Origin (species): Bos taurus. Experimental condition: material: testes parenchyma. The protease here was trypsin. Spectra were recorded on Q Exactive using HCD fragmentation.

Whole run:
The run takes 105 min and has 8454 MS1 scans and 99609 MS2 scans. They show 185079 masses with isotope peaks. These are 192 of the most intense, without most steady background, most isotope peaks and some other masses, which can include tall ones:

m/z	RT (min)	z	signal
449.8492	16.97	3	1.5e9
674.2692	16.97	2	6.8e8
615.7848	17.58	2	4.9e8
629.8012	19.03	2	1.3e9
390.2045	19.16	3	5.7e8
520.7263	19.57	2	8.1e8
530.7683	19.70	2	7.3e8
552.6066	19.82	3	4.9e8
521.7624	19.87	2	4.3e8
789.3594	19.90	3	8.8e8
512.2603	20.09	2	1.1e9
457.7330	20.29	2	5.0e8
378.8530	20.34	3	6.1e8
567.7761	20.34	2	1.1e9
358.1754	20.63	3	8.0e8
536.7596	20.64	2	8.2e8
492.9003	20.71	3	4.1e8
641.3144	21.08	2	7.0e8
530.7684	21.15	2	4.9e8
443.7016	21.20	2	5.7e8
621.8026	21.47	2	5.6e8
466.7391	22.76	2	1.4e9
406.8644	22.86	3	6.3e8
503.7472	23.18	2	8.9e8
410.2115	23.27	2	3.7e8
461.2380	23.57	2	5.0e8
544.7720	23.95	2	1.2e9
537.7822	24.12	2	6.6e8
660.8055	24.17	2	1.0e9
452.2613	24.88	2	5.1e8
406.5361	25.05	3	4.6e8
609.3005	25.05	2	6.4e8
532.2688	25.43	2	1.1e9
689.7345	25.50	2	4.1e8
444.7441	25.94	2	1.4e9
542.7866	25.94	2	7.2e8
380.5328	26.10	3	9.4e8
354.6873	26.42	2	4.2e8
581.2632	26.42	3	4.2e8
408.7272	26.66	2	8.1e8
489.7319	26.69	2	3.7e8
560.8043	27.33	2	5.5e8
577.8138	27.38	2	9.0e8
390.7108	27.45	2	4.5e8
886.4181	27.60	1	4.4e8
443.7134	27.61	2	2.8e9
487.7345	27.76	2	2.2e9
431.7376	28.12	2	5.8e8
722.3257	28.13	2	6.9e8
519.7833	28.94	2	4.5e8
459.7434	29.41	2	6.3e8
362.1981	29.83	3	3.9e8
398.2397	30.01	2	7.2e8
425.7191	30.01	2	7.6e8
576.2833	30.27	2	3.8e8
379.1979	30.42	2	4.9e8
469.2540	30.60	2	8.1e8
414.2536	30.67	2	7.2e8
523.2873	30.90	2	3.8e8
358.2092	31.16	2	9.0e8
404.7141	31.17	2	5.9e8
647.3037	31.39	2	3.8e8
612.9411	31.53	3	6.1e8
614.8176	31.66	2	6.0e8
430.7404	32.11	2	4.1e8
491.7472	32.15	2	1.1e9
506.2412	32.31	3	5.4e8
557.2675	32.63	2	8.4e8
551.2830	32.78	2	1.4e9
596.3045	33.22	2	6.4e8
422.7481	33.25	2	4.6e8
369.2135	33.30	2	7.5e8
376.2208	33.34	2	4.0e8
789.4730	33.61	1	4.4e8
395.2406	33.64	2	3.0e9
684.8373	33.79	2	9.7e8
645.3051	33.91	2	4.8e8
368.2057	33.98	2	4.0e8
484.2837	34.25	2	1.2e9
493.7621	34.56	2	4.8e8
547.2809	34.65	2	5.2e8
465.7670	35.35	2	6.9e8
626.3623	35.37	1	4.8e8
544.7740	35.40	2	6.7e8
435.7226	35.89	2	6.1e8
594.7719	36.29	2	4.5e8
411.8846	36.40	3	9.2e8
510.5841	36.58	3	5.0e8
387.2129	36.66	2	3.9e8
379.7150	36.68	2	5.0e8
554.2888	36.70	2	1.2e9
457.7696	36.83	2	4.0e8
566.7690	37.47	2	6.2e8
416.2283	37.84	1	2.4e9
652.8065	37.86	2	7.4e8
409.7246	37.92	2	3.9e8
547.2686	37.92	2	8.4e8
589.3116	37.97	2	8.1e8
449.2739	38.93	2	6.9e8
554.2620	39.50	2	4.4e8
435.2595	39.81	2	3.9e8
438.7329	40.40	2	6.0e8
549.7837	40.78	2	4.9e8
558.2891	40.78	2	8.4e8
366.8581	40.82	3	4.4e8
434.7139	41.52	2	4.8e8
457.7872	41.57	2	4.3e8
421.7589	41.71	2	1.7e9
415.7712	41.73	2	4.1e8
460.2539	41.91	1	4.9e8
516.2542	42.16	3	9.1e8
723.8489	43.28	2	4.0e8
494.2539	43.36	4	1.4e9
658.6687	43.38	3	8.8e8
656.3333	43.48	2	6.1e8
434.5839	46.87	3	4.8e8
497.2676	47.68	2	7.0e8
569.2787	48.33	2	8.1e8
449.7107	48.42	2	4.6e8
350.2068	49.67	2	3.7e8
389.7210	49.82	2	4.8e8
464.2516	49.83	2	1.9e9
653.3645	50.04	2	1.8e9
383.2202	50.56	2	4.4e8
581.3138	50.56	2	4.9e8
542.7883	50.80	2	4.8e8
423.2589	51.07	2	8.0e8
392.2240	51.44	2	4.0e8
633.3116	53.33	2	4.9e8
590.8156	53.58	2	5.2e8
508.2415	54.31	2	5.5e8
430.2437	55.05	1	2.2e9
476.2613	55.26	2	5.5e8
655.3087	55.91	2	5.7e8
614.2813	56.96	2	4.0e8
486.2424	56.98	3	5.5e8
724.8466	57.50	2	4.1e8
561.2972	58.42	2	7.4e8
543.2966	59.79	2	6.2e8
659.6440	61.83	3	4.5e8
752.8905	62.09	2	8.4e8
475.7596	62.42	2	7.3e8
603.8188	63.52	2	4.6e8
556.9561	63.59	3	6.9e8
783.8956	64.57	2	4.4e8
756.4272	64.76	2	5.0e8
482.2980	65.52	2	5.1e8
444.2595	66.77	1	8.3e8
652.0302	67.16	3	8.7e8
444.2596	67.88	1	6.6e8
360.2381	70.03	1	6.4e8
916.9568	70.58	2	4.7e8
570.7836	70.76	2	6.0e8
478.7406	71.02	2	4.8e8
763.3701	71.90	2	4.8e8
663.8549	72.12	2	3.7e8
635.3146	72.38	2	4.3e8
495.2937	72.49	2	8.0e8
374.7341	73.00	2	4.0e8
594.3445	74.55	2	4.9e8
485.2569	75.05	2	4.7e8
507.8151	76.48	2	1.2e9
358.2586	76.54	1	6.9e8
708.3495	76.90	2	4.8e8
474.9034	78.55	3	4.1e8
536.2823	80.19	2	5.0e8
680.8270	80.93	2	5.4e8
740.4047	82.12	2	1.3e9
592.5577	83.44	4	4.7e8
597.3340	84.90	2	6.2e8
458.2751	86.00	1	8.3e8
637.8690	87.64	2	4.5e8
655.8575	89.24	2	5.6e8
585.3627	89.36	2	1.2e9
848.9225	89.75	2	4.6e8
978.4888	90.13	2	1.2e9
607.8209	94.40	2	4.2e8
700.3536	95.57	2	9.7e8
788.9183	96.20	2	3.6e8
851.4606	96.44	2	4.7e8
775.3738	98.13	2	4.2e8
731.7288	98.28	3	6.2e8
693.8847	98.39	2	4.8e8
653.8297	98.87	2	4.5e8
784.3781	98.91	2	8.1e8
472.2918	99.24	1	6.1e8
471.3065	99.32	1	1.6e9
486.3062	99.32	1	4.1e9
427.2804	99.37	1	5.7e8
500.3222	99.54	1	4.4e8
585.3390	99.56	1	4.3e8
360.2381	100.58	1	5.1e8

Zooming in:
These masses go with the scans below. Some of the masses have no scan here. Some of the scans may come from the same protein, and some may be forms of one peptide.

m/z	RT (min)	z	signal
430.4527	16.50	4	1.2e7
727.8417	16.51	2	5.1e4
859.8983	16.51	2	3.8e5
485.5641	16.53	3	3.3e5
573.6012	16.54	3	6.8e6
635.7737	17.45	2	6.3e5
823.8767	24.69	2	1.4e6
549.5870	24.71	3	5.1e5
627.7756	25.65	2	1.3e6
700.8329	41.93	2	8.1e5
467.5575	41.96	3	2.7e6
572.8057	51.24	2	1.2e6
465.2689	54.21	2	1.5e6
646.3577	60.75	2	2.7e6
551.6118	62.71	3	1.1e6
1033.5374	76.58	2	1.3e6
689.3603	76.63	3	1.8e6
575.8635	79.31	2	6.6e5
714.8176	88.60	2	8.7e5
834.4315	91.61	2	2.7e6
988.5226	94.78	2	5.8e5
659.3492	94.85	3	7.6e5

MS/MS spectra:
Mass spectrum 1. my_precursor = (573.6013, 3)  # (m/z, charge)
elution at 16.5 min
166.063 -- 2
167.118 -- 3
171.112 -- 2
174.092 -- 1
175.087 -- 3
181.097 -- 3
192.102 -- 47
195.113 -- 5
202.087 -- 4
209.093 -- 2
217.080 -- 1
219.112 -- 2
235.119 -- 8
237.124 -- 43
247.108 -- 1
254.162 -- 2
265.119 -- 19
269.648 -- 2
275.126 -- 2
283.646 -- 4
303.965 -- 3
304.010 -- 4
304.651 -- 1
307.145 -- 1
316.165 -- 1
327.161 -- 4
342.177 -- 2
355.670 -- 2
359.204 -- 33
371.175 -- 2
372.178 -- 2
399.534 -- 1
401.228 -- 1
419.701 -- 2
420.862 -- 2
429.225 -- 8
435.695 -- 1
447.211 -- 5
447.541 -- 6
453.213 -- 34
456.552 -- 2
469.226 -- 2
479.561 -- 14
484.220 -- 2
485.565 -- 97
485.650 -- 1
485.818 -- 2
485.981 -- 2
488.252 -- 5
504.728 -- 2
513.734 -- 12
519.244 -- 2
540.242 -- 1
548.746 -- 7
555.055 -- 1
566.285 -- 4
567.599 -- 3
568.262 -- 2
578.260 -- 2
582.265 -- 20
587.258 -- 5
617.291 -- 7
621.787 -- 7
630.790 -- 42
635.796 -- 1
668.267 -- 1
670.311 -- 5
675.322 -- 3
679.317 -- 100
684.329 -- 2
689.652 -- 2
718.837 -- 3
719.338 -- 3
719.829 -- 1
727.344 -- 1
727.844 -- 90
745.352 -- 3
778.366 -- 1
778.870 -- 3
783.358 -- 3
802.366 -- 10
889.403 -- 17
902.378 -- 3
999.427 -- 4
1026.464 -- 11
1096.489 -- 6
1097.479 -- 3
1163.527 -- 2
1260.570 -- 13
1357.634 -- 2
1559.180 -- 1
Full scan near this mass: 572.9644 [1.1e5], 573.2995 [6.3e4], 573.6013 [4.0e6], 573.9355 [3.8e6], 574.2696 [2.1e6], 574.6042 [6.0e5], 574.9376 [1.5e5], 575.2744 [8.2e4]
Peak assignments: internal PP-28 = 167.12; internal PP = 195.11; internal PH = 235.12; a2 = 237.12; b2-18 = 247.11; internal PR = 254.16; b2 = 265.12; internal HH = 275.13; y3-17 = 342.18; y3 = 359.20; internal PHH = 372.18; internal PPPH = 429.23; y12(3+) = 453.21; y13(3+) = 485.57; y4 = 488.25; y9-18(2+) = 504.73; y9(2+) = 513.73; y14(3+) = 519.24; internal PPPHH = 566.29; prec-18(3+) = 567.60; y10(2+) = 582.27; y5 = 617.29; y11-18(2+) = 621.79; y11(2+) = 630.79; y12-18(2+) = 670.31; b6-18 = 675.32; y12(2+) = 679.32; y13-18(2+) = 718.84; y13-18(2+) 13C = 719.34; y6-18 = 727.34; y13(2+) = 727.84; y6 = 745.35; y14(2+) = 778.37; y7 = 802.37; y8 = 889.40; y9 = 1026.46; y10 = 1163.53; y11 = 1260.57; y12 = 1357.63
Best candidate: YTPPPHHSGQEEPRS 99%

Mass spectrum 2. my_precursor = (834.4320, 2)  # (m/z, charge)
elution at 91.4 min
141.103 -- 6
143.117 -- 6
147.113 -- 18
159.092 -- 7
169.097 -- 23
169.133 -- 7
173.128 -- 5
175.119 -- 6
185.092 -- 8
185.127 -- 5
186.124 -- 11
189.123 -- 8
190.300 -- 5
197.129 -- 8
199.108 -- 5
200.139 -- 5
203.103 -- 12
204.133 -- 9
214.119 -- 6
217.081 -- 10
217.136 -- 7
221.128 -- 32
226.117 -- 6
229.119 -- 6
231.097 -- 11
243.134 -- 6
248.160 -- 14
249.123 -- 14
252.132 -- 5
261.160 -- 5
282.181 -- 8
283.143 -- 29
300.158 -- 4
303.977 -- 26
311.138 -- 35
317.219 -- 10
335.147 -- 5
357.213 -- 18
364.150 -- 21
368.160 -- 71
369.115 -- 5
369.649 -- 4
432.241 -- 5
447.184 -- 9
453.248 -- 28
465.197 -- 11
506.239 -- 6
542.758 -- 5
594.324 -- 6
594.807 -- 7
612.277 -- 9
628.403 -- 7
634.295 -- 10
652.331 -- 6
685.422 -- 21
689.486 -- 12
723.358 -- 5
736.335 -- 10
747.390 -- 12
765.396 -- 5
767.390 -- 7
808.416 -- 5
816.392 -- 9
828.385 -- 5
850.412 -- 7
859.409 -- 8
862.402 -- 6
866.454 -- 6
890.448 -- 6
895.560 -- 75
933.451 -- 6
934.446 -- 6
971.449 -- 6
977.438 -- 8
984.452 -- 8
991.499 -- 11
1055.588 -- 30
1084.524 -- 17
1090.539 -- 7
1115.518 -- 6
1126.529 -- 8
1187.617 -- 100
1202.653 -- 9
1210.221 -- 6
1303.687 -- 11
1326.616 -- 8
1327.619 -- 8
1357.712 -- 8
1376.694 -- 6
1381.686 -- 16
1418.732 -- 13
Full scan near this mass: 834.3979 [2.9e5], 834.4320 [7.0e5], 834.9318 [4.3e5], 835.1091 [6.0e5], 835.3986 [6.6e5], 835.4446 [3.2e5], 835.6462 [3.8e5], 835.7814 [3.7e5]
Peak assignments: y1 = 147.11; y2 = 248.16; a2 = 283.14; b2 = 311.14; internal VTGV = 357.21; b3 = 368.16; y4 = 506.24; y7-17 = 816.39; y8 = 890.45; y9 = 991.50; y11 = 1187.62; y13 = 1357.71
Best candidate: FYGIPVTGVLDEETK 95%
Probable co-eluting peptide: TFDTFC[Carbamidomethyl]PLGPALVTK/2 at m/z 833.93, with b2 = 249.12; b3 = 364.15; b4 = 465.20; y6 = 628.40; y7 = 685.42; y9 = 895.56; y10 = 1055.59; y11 = 1202.65; y13 = 1418.73

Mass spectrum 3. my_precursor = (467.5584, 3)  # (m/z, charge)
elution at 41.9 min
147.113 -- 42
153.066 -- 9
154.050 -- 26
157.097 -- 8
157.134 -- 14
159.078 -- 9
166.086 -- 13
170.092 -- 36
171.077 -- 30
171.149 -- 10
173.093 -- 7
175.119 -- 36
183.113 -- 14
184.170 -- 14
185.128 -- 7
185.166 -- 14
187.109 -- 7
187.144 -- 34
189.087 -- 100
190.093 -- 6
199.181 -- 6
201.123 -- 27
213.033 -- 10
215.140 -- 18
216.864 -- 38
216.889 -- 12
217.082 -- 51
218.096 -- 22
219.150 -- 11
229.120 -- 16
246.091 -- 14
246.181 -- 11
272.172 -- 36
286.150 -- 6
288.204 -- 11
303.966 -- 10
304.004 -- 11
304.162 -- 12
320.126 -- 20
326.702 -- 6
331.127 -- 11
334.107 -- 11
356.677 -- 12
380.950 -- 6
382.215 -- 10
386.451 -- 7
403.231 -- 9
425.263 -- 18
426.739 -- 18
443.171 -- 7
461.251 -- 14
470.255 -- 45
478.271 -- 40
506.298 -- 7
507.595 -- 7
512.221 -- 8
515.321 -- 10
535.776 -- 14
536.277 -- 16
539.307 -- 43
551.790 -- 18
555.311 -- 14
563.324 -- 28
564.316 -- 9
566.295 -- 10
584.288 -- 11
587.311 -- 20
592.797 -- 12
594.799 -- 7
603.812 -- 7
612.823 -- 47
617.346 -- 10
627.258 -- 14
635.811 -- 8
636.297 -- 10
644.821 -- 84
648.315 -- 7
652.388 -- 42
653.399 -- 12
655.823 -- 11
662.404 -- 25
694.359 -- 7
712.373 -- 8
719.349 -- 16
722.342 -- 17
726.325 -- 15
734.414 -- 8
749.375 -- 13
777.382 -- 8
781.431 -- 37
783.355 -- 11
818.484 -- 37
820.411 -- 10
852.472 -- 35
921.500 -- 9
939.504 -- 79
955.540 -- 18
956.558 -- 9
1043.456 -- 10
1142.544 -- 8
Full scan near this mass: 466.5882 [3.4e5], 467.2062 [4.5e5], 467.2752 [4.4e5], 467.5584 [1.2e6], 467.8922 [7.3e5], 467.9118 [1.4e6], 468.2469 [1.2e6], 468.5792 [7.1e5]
Peak assignments: y1 = 175.12; a2 = 189.09; b2 = 217.08; y2 = 288.20; y5(2+) = 326.70; b3 = 331.13; y6-18(2+) = 382.22; y3 = 425.26; y7(2+) = 426.74; y8-18(2+) = 461.25; y8(2+) = 470.26; y9(2+) = 535.78; y9(2+) 13C = 536.28; y4 = 539.31; y10-17(2+) = 584.29; y10(2+) = 592.80; y11-18(2+) = 648.32; y5 = 652.39; y6 = 781.43; y7 = 852.47; y8-18 = 921.50; y8 = 939.50
Best candidate: SENMSAEINHLR 99%
Probable co-eluting peptide: IDAM[Oxidation]HGVVGPYVK/3 at m/z 467.91, with y1 = 147.11; b2 = 229.12; y2 = 246.18; y4 = 506.30; y5 = 563.32; y8 = 818.48; y9 = 955.54

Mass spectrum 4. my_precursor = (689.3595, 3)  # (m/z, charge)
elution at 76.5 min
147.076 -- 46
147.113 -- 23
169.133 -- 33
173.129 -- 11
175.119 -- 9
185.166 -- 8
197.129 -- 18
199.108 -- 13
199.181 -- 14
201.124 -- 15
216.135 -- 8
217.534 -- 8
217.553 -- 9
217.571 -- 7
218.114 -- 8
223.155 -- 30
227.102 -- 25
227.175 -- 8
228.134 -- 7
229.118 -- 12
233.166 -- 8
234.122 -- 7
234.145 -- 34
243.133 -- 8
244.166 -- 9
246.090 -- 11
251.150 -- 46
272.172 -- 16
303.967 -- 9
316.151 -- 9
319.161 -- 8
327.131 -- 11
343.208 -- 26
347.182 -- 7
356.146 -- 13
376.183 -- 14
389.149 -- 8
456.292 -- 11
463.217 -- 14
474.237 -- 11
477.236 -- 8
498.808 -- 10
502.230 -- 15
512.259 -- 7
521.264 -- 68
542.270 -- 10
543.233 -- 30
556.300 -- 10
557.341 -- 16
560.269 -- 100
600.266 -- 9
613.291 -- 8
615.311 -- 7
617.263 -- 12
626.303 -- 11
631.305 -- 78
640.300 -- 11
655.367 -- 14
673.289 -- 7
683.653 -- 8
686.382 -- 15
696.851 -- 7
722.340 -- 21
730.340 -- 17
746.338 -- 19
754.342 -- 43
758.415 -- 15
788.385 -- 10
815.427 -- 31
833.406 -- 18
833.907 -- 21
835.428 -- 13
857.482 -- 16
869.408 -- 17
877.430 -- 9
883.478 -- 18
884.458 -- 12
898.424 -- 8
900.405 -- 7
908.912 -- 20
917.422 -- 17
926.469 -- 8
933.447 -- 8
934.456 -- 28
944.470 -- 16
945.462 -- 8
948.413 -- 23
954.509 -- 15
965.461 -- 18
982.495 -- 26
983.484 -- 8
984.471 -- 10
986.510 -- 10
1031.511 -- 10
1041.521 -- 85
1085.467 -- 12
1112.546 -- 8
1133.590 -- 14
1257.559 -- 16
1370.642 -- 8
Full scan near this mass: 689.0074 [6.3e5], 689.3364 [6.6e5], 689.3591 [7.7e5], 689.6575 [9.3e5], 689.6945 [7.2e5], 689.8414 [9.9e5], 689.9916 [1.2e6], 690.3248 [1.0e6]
Peak assignments: y1 = 175.12; a2 = 199.18; b2 = 227.18; y2 = 272.17; y3 = 343.21; internal PEE = 356.15; y4 = 456.29; y9-18(2+) = 512.26; y9(2+) = 521.26; b5 = 556.30; y5 = 557.34; b6 = 655.37; y6 = 686.38; y7 = 815.43; b8 = 883.48; y8 = 944.47; b9 = 954.51; y9 = 1041.52
Best candidate: LLEEAVVEAAPEEETLAPR 99%
Probable co-eluting peptide: HLNEIDLFHC[Carbamidomethyl]IDPNDSK/3 at m/z 689.66, with y1 = 147.11; y2 = 234.15; b2 = 251.15; y4 = 463.22; y5 = 560.27; b7 = 835.43; y8 = 948.41; b8 = 982.50; y9 = 1085.47

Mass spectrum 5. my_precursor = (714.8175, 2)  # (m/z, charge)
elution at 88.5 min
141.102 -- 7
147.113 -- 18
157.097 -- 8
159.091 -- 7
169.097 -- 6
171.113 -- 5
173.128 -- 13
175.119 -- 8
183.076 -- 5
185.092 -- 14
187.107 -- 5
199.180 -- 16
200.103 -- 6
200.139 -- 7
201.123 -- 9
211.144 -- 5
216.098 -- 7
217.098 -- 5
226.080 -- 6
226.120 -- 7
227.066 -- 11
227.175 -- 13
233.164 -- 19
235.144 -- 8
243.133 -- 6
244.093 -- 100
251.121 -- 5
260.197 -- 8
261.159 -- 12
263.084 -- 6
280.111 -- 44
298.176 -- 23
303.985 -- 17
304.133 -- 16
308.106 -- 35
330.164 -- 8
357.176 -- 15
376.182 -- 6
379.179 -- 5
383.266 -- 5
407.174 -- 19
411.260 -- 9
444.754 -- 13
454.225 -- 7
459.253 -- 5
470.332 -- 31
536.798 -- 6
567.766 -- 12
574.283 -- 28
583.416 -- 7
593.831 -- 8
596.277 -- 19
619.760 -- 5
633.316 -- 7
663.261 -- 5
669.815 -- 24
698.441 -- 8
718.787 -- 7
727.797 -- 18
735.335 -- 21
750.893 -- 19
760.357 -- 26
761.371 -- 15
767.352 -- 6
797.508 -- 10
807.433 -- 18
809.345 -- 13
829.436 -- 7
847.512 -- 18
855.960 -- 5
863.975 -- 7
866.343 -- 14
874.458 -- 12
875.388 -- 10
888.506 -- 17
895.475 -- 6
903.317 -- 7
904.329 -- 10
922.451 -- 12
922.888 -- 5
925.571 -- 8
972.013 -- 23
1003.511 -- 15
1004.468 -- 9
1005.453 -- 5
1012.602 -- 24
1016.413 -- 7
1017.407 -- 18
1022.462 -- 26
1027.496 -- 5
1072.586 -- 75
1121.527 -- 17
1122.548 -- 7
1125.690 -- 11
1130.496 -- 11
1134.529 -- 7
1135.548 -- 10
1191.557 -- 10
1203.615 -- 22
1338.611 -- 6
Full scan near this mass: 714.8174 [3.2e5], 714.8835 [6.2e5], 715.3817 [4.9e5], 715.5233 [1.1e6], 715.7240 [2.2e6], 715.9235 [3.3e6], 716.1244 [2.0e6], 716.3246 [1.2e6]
Peak assignments: y1 = 147.11; imm. W = 159.09; a2 = 280.11; b2 = 308.11; y3 = 376.18; a3 = 379.18; b3 = 407.17; y5 = 574.28; y6 = 760.36; y7 = 875.39; y8 = 1022.46; y9 = 1121.53
Best candidate: C[Carbamidomethyl]FVFDWPTNDK 99%
Probable co-eluting peptide: LLSLELQEELSR/2 at m/z 715.40, with y1 = 175.12; b2 = 227.18; y5 = 633.32; y7 = 874.46; y8 = 1003.51; y10 = 1203.62

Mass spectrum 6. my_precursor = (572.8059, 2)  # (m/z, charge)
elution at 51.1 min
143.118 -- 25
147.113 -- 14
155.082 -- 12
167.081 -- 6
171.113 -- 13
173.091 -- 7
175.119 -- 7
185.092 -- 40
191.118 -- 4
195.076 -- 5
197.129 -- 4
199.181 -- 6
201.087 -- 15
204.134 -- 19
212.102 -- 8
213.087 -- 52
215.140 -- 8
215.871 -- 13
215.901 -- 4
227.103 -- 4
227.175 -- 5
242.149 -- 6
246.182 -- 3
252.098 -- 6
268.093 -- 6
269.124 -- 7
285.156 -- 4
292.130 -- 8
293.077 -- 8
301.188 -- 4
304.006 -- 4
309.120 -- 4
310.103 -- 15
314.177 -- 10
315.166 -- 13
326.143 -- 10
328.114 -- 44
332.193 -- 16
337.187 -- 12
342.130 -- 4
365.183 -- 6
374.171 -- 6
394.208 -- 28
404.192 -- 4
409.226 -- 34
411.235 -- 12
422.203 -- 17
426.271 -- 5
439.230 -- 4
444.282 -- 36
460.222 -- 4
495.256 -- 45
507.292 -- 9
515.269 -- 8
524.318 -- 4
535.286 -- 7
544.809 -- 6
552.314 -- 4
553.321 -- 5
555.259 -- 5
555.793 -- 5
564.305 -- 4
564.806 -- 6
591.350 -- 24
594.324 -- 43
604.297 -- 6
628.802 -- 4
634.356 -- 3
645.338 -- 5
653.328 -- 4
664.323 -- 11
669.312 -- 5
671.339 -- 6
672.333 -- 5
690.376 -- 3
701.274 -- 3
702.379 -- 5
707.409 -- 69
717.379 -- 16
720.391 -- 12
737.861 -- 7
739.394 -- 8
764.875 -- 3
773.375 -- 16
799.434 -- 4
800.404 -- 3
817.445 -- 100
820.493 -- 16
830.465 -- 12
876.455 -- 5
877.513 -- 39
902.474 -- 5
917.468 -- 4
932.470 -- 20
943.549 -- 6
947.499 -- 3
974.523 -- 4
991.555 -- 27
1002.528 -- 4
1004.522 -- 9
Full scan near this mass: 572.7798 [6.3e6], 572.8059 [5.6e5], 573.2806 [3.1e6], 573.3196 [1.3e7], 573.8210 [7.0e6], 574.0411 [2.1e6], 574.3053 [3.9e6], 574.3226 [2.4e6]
Peak assignments: y1 = 147.11; y2 = 204.13; a2 = 215.14; y3 = 301.19; b3 = 314.18; y6 = 645.34; b7 = 773.38; y9 = 902.47
Best candidate: EIASVLC[Carbamidomethyl]APGK 70%
Probable co-eluting peptide: GPNGLLVYQGK/2 at m/z 573.32, with b2 = 155.08; b3 = 269.12; b4 = 326.14; y3 = 332.19; b5 = 439.23; y4 = 495.26; b6 = 552.31; y5 = 594.32; y6 = 707.41; y7 = 820.49; y8 = 877.51; y9 = 991.56

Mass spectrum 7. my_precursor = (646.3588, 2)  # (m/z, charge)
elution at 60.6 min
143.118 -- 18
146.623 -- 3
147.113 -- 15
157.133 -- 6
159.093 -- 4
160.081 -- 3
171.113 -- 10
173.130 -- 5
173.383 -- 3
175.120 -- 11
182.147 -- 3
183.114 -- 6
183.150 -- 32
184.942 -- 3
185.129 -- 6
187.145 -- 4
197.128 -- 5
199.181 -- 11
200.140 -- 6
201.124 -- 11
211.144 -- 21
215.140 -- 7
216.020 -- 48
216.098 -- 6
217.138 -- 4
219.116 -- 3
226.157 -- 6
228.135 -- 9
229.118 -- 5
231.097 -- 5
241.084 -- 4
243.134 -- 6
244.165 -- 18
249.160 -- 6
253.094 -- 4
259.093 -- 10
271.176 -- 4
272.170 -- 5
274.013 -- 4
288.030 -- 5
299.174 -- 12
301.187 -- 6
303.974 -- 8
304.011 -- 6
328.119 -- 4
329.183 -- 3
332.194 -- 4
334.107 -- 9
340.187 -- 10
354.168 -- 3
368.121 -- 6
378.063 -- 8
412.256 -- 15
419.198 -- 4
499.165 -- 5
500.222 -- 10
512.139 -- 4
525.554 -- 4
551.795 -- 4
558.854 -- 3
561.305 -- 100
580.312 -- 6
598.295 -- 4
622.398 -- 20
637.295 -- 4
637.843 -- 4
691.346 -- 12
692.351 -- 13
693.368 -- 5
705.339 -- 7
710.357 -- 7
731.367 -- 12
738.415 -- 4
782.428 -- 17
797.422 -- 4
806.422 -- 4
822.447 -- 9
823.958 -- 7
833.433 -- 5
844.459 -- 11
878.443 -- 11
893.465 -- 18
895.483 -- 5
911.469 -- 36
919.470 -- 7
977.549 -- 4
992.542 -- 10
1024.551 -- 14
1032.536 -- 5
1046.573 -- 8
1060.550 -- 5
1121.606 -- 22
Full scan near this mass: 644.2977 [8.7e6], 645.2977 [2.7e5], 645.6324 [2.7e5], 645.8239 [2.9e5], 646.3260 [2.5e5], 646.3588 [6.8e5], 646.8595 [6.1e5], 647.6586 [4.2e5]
Peak assignments: a2 = 143.12; y1 = 147.11; b2 = 171.11; y2-18 = 226.16; y2 = 244.17; internal PLE = 340.19; y4 = 412.26; internal PLEC[Carbamidomethyl] = 500.22; y10(2+) = 561.31; y6 = 622.40; prec-17(2+) = 637.84; internal PLEC[Carbamidomethyl]PL = 710.36; y7 = 782.43; y8-18 = 893.47; y8 = 911.47; y9 = 1024.55; y10 = 1121.61
Best candidate: AVPLEC[Carbamidomethyl]PLPAPK 99%

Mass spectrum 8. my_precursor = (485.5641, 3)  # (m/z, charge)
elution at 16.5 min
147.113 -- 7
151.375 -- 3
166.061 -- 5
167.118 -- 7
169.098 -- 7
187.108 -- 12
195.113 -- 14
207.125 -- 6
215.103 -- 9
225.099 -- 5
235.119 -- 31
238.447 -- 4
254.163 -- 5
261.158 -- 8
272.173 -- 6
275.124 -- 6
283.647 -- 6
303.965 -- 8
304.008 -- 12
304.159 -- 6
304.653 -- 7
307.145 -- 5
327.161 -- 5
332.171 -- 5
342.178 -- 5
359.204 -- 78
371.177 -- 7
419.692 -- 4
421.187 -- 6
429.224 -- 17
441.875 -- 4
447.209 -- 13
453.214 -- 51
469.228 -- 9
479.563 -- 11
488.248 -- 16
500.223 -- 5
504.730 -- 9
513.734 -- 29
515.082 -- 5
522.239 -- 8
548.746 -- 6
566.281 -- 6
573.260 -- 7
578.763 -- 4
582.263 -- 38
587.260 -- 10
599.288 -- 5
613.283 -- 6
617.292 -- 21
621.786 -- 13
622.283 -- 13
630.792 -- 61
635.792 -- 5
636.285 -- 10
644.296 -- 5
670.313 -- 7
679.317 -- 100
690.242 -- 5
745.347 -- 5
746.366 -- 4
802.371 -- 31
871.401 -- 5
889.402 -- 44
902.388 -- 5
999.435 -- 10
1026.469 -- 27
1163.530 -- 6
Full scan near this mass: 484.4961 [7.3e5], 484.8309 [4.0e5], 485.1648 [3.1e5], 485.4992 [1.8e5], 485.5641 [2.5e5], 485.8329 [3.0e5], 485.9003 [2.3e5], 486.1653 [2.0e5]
Compared with scan 1, the neutral mass is about 264.11 Da lighter. The two peak together, so the shorter may have broken off the longer in the ion source. The peaks in common include scan 1's y8, y9, y9(2+), y10, y10(2+), y11(2+), y12(2+) and y12(3+).
Peak assignments: a2 = 167.12; b2 = 195.11; internal PH-28 = 207.13; internal HS = 225.10; internal PH = 235.12; internal PR = 254.16; internal HH = 275.12; b5(2+) = 283.65; b6(2+) = 327.16; internal PPH = 332.17; y3-17 = 342.18; y3 = 359.20; b4 = 429.22; y12(3+) = 453.21; prec-18(3+) = 479.56; y4 = 488.25; y9-18(2+) = 504.73; y9(2+) = 513.73; b10(2+) = 548.75; b5 = 566.28; y10-18(2+) = 573.26; y10(2+) = 582.26; internal PPHHSG = 613.28; y5 = 617.29; y11-18(2+) = 621.79; y11-17(2+) = 622.28; y11(2+) = 630.79; internal PHHSGQ = 644.30; y12-18(2+) = 670.31; y12(2+) = 679.32; y6 = 745.35; y7 = 802.37; y8-18 = 871.40; y8 = 889.40; y9 = 1026.47; y10 = 1163.53
Best candidate: PPPHHSGQEEPRS 99%

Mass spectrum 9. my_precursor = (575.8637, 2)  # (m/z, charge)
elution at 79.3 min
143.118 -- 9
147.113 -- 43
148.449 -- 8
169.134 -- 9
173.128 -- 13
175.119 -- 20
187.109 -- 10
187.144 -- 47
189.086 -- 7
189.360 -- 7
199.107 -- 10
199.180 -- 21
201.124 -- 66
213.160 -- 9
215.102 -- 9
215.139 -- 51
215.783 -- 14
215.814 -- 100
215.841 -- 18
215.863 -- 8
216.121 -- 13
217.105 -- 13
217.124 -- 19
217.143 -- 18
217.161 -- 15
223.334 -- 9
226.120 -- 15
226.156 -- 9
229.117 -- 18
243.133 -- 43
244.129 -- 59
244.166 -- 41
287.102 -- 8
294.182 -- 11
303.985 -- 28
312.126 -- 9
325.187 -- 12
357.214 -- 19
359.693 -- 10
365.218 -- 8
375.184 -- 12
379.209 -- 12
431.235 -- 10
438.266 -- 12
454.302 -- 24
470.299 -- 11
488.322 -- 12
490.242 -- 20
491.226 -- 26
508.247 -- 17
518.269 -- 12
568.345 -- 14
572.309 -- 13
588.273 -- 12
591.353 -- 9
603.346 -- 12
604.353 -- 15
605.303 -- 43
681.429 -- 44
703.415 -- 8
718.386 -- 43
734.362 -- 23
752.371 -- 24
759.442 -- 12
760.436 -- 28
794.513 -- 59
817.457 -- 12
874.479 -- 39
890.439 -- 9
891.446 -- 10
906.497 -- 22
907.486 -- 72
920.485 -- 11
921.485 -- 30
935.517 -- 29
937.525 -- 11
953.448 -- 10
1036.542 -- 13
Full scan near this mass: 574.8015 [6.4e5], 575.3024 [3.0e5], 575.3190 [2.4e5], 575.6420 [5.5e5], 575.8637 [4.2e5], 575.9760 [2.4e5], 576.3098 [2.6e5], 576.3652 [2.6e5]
Peak assignments: y1 = 147.11; b3-18 = 226.12; y2-18 = 226.16; b3 = 244.13; y2 = 244.17; b4 = 357.21; y4 = 454.30; b5 = 470.30; y5 = 568.35; y6 = 681.43; y7 = 794.51
Best candidate: SGVILLNPIPK 99%
Probable co-eluting peptide: QHLEPFVGVLSSHFK/3 at m/z 575.64, with y2 = 294.18; b3 = 379.21; y4 = 518.27; b5 = 605.30; y6 = 718.39; b6 = 752.37; y7 = 817.46; y8 = 874.48

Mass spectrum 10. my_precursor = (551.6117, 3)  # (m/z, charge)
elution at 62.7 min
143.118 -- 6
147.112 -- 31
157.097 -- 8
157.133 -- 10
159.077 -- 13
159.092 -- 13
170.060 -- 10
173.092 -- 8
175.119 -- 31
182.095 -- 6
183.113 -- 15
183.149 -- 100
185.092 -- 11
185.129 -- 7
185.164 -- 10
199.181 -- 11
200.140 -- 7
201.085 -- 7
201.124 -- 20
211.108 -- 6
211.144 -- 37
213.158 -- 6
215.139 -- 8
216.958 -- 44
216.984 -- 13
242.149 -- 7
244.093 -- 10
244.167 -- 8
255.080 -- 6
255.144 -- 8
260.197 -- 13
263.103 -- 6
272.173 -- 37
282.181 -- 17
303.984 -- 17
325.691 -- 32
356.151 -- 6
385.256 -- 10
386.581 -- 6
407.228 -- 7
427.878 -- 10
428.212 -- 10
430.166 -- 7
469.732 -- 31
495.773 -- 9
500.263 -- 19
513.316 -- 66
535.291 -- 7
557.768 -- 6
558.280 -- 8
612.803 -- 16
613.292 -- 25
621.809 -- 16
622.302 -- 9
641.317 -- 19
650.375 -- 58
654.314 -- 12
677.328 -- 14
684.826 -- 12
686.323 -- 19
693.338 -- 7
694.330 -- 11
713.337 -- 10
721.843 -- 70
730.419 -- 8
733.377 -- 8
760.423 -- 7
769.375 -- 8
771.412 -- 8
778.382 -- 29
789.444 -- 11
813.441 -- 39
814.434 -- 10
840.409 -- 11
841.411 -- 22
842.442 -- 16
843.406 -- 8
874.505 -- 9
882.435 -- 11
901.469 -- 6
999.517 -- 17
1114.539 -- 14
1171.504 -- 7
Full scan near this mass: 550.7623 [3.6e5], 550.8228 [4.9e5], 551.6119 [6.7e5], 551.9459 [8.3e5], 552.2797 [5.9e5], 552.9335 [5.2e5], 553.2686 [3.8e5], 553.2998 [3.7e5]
Peak assignments: internal LA-28 = 157.13; imm. W = 159.09; internal AE-28 = 173.09; y1 = 175.12; a2 = 183.15; internal LA = 185.13; internal AE = 201.09; b2 = 211.14; internal GAI = 242.15; internal QD = 244.09; y2-17 = 255.14; y2 = 272.17; b3 = 282.18; y6(2+) = 325.69; y3 = 385.26; y7(2+) = 407.23; y8(2+) = 500.26; y5 = 513.32; y9(2+) = 557.77; y10-18(2+) = 612.80; y10-17(2+) = 613.29; y10(2+) = 621.81; y6 = 650.38; b6 = 654.31; y11-18(2+) = 677.33; y11(2+) = 686.32; y12-17(2+) = 713.34; y12(2+) = 721.84; y13-18(2+) = 769.38; y13(2+) = 778.38; y7 = 813.44; y8 = 999.52; y9 = 1114.54
Best candidate: PLAEQDWYHGAIPR 99%

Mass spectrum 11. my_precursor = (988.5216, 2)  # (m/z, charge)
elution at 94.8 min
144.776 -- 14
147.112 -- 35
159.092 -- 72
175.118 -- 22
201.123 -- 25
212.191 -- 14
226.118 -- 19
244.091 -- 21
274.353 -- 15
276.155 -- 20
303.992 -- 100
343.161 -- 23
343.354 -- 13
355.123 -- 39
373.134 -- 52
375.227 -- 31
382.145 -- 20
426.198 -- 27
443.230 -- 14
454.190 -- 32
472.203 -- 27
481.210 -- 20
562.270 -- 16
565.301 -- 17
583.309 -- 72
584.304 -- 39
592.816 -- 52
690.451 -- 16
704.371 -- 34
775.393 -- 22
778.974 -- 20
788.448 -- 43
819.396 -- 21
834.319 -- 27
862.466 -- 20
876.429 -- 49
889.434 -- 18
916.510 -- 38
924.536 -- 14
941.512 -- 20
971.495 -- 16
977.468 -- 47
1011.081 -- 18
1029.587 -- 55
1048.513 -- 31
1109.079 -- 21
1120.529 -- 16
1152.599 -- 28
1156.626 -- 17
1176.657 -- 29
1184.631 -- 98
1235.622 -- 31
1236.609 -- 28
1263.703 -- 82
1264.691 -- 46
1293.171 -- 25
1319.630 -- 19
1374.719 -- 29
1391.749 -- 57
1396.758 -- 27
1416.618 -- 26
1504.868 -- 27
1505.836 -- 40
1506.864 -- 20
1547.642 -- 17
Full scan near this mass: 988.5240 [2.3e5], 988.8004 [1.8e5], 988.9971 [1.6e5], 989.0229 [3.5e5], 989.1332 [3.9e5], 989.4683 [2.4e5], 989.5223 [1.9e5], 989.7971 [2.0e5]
Peak assignments: y1 = 147.11; b2 = 244.09; y2 = 276.16; internal NEV = 343.16; b3-18 = 355.12; b3 = 373.13; y3 = 375.23; b4-18 = 454.19; b4 = 472.20; y7 = 788.45; y8 = 916.51; y9 = 1029.59; y10 = 1176.66; y11 = 1263.70; y12-17 = 1374.72; y12 = 1391.75
Best candidate: ENEVLQSFLQSQVVVEK 99%

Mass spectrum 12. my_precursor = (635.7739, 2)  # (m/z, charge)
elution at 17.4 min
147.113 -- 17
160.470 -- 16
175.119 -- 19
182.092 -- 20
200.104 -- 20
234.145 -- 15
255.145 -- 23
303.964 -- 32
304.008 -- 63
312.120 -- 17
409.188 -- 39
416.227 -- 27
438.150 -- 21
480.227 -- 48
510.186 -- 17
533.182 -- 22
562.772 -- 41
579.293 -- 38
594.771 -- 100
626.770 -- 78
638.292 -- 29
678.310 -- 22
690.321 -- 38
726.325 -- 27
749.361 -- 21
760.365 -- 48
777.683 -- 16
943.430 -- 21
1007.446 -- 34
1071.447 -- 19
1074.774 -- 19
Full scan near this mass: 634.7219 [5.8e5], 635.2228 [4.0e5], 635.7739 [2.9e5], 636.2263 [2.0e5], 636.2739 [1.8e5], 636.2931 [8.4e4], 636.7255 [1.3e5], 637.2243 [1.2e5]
Peak assignments: y1 = 175.12; b2-18 = 182.09; b2 = 200.10; b3-17 = 312.12; y3 = 409.19; y4-64 = 416.23; y4 = 480.23; y5 = 579.29; prec-18(2+) = 626.77; y6 = 726.33; y7-64 = 749.36; y9-64 = 1007.45; y9 = 1071.45
Best candidate: QAEESM[Oxidation]VASM[Oxidation]R 99%

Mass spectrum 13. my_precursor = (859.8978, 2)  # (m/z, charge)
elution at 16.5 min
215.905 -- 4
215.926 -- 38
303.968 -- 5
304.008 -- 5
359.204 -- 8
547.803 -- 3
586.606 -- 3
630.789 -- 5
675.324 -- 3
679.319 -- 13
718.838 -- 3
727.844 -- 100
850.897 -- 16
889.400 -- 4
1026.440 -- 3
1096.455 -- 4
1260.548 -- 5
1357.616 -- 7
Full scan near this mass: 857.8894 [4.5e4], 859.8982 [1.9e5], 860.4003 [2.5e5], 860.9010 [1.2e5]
The same neutral mass as scan 1, in a different charge state and at about the same time. Shared peaks include scan 1's y3, y8, y11, y11(2+), y12, y12(2+) and y13(2+).
Peak assignments: y3 = 359.20; y11(2+) = 630.79; b6-18 = 675.32; y12(2+) = 679.32; y13-18(2+) = 718.84; y13(2+) = 727.84; prec-18(2+) = 850.90; y8 = 889.40; y9 = 1026.44; y11 = 1260.55; y12 = 1357.62
Best candidate: YTPPPHHSGQEEPRS 90%

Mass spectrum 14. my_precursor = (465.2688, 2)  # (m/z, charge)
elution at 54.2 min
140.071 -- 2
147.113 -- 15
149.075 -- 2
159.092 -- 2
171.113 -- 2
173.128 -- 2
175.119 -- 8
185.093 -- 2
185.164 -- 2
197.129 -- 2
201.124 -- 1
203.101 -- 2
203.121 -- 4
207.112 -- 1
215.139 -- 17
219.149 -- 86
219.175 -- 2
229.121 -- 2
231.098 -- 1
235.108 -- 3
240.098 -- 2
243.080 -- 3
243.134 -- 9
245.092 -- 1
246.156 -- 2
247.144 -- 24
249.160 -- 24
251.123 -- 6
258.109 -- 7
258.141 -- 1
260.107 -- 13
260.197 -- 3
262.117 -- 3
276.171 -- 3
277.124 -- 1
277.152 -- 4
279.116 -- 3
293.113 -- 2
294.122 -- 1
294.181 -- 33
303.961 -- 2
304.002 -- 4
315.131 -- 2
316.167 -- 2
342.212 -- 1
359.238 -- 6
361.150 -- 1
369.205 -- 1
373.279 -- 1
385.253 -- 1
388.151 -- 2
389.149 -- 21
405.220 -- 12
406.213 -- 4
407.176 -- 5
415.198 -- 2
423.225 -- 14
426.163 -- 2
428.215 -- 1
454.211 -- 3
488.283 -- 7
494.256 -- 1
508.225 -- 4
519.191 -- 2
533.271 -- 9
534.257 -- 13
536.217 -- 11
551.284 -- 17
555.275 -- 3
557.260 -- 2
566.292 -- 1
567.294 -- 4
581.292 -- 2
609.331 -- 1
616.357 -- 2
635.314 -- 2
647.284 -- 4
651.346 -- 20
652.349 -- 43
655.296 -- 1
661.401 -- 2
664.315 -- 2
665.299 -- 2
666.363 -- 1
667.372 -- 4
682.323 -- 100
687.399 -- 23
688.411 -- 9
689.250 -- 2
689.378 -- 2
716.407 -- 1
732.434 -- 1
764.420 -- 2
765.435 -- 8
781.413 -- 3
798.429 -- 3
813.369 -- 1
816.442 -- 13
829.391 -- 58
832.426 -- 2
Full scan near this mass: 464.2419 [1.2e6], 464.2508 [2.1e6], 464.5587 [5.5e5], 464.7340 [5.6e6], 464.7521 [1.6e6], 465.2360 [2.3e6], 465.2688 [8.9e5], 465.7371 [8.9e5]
Peak assignments: y1 = 147.11; a2 = 215.14; b2 = 243.13; y2 = 260.20; y3 = 373.28; b5 = 557.26; y5 = 616.36; y6 = 687.40; y7-18 = 798.43; y7 = 816.44
Best candidate: IEAQDLLK 85%

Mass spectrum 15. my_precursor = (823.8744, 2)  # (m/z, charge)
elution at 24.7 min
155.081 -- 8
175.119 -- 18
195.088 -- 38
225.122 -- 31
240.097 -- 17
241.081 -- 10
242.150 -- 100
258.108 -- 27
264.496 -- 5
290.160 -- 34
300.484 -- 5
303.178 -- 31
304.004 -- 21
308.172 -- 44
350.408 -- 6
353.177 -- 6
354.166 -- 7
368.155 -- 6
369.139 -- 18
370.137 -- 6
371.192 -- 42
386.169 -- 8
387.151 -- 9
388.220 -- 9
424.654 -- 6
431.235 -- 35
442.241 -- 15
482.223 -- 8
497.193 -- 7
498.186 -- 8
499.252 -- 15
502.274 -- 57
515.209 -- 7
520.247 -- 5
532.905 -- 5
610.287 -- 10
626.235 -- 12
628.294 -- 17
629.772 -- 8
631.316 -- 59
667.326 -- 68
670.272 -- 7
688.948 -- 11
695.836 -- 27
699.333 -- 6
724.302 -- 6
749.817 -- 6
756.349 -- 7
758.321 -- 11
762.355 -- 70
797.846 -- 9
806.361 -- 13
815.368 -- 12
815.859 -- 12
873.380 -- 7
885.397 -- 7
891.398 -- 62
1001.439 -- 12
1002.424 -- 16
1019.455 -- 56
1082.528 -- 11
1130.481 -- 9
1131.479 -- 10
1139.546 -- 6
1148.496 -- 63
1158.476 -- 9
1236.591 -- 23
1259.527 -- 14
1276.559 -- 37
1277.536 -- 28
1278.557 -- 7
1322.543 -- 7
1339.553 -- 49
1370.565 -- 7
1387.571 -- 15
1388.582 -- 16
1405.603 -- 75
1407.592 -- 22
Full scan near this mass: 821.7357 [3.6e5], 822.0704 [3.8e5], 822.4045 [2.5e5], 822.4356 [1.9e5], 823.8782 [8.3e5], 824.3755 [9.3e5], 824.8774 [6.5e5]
Peak assignments: y1 = 175.12; b2-17 = 225.12; internal QE-18 = 240.10; b2 = 242.15; internal QE = 258.11; y2 = 303.18; b3-18 = 353.18; b3-17 = 354.17; internal QEQ-18 = 368.16; internal EQE-18 = 369.14; b3 = 371.19; internal QEQ = 386.17; internal EQE = 387.15; y3 = 431.24; b4-17 = 482.22; b4 = 499.25; y4 = 502.27; internal QEQE = 515.21; b5-18 = 610.29; b5 = 628.29; y10-18(2+) = 629.77; y5 = 631.32; b6 = 756.35; y12-18(2+) = 758.32; y6 = 762.36; prec-17(2+) = 815.37; y7-18 = 873.38; b7 = 885.40; y7 = 891.40; y8-18 = 1001.44; y8-17 = 1002.42; y8 = 1019.46; y9-18 = 1130.48; y9-17 = 1131.48; y9 = 1148.50; y10-17 = 1259.53; y10 = 1276.56; y11-17 = 1388.58; y11 = 1405.60
Best candidate: LQEQEQEMEAQQR 99%

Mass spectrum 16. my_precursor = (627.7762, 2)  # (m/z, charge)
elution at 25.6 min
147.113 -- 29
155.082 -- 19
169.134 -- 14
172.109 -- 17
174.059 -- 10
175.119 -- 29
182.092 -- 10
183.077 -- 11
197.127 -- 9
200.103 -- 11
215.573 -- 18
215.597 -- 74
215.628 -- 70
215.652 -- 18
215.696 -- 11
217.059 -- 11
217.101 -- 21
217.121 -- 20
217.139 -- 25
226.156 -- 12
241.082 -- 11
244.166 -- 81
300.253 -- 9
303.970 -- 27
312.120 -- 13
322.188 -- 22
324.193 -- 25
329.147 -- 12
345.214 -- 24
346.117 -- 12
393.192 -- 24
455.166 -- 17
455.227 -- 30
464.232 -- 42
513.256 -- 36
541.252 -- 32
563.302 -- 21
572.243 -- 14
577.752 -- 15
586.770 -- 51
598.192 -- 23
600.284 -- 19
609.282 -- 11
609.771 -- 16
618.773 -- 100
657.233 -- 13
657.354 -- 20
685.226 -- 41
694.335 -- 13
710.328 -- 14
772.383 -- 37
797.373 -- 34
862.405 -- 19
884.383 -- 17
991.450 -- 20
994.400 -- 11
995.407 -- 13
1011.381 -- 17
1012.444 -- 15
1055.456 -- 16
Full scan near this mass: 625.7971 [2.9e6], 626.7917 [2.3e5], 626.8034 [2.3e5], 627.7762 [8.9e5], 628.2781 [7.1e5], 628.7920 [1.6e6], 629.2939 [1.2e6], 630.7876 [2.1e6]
Compared with scan 12, the neutral mass is about 16.00 Da lighter. Recurring here: that scan's b2 and y1. Shifted by that mass: scan 12's y3 to 393.19, y4 to 464.23, y5 to 563.30, y6 to 710.33, y9 to 1055.46.
Peak assignments: a2 = 172.11; y1 = 175.12; b2-18 = 182.09; b2-17 = 183.08; b2 = 200.10; b3-17 = 312.12; b3 = 329.15; y3 = 393.19; y4 = 464.23; y5 = 563.30; prec-18(2+) = 618.77; y6 = 710.33; y7 = 797.37; y9-64 = 991.45; y9 = 1055.46
Best candidate: QAEESM[Oxidation]VASMR 99%

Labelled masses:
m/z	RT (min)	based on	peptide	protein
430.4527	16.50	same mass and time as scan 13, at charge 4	YTPPPHHSGQEEPRS	NDUFS5
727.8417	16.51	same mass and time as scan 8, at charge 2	PPPHHSGQEEPRS	NDUFS5
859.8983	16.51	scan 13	YTPPPHHSGQEEPRS	NDUFS5
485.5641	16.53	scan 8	PPPHHSGQEEPRS	NDUFS5
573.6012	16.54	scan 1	YTPPPHHSGQEEPRS	NDUFS5
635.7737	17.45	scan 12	QAEESM[Oxidation]VASM[Oxidation]R	ARFGAP2
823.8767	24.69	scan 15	LQEQEQEMEAQQR	Guanylate binding protein family member 6 (F1N1I1)
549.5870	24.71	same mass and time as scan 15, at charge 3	LQEQEQEMEAQQR	Guanylate binding protein family member 6 (F1N1I1)
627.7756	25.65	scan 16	QAEESM[Oxidation]VASMR	ARFGAP2
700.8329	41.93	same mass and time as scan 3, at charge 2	SENMSAEINHLR	Guanylate binding protein family member 6 (F1N1I1)
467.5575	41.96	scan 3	SENMSAEINHLR	Guanylate binding protein family member 6 (F1N1I1)
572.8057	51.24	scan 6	EIASVLC[Carbamidomethyl]APGK (uncertain)	Guanylate binding protein family member 6 (F1N1I1), if the peptide is right
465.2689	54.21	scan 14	IEAQDLLK	FER
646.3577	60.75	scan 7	AVPLEC[Carbamidomethyl]PLPAPK	AKAP1
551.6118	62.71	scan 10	PLAEQDWYHGAIPR	FER
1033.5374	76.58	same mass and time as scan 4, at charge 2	LLEEAVVEAAPEEETLAPR	AKAP1
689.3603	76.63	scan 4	LLEEAVVEAAPEEETLAPR	AKAP1
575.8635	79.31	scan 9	SGVILLNPIPK	FER
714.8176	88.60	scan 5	C[Carbamidomethyl]FVFDWPTNDK	Guanylate binding protein family member 6 (F1N1I1)
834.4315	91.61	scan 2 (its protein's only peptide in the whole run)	FYGIPVTGVLDEETK	MMP15 (rests on one peptide)
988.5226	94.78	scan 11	ENEVLQSFLQSQVVVEK	Guanylate binding protein family member 6 (F1N1I1)
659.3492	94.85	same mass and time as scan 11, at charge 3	ENEVLQSFLQSQVVVEK	Guanylate binding protein family member 6 (F1N1I1)

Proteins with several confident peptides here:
- Scans 1, 8 and 13: 2 peptides of NADH dehydrogenase [ubiquinone] iron-sulfur protein 5 (NDUFS5, Q02379). These scans cover residues 92-106 of its 106 residues.
- Scans 3, 5, 11 and 15: 4 peptides of Guanylate binding protein family member 6 (LOC513659, F1N1I1). These scans cover residues 233-243, 456-472, 509-521 and 568-579 of its 628 residues. Scan 6 may belong here too.
- Scans 4 and 7: 2 peptides of A-kinase anchoring protein 1 (AKAP1, E1BMU6). These scans cover residues 131-142 and 235-253 of its 843 residues.
- Scans 9, 10 and 14: 3 peptides of Tyrosine-protein kinase (FER, E1BNE0). These scans cover residues 412-433 and 500-510 of its 780 residues.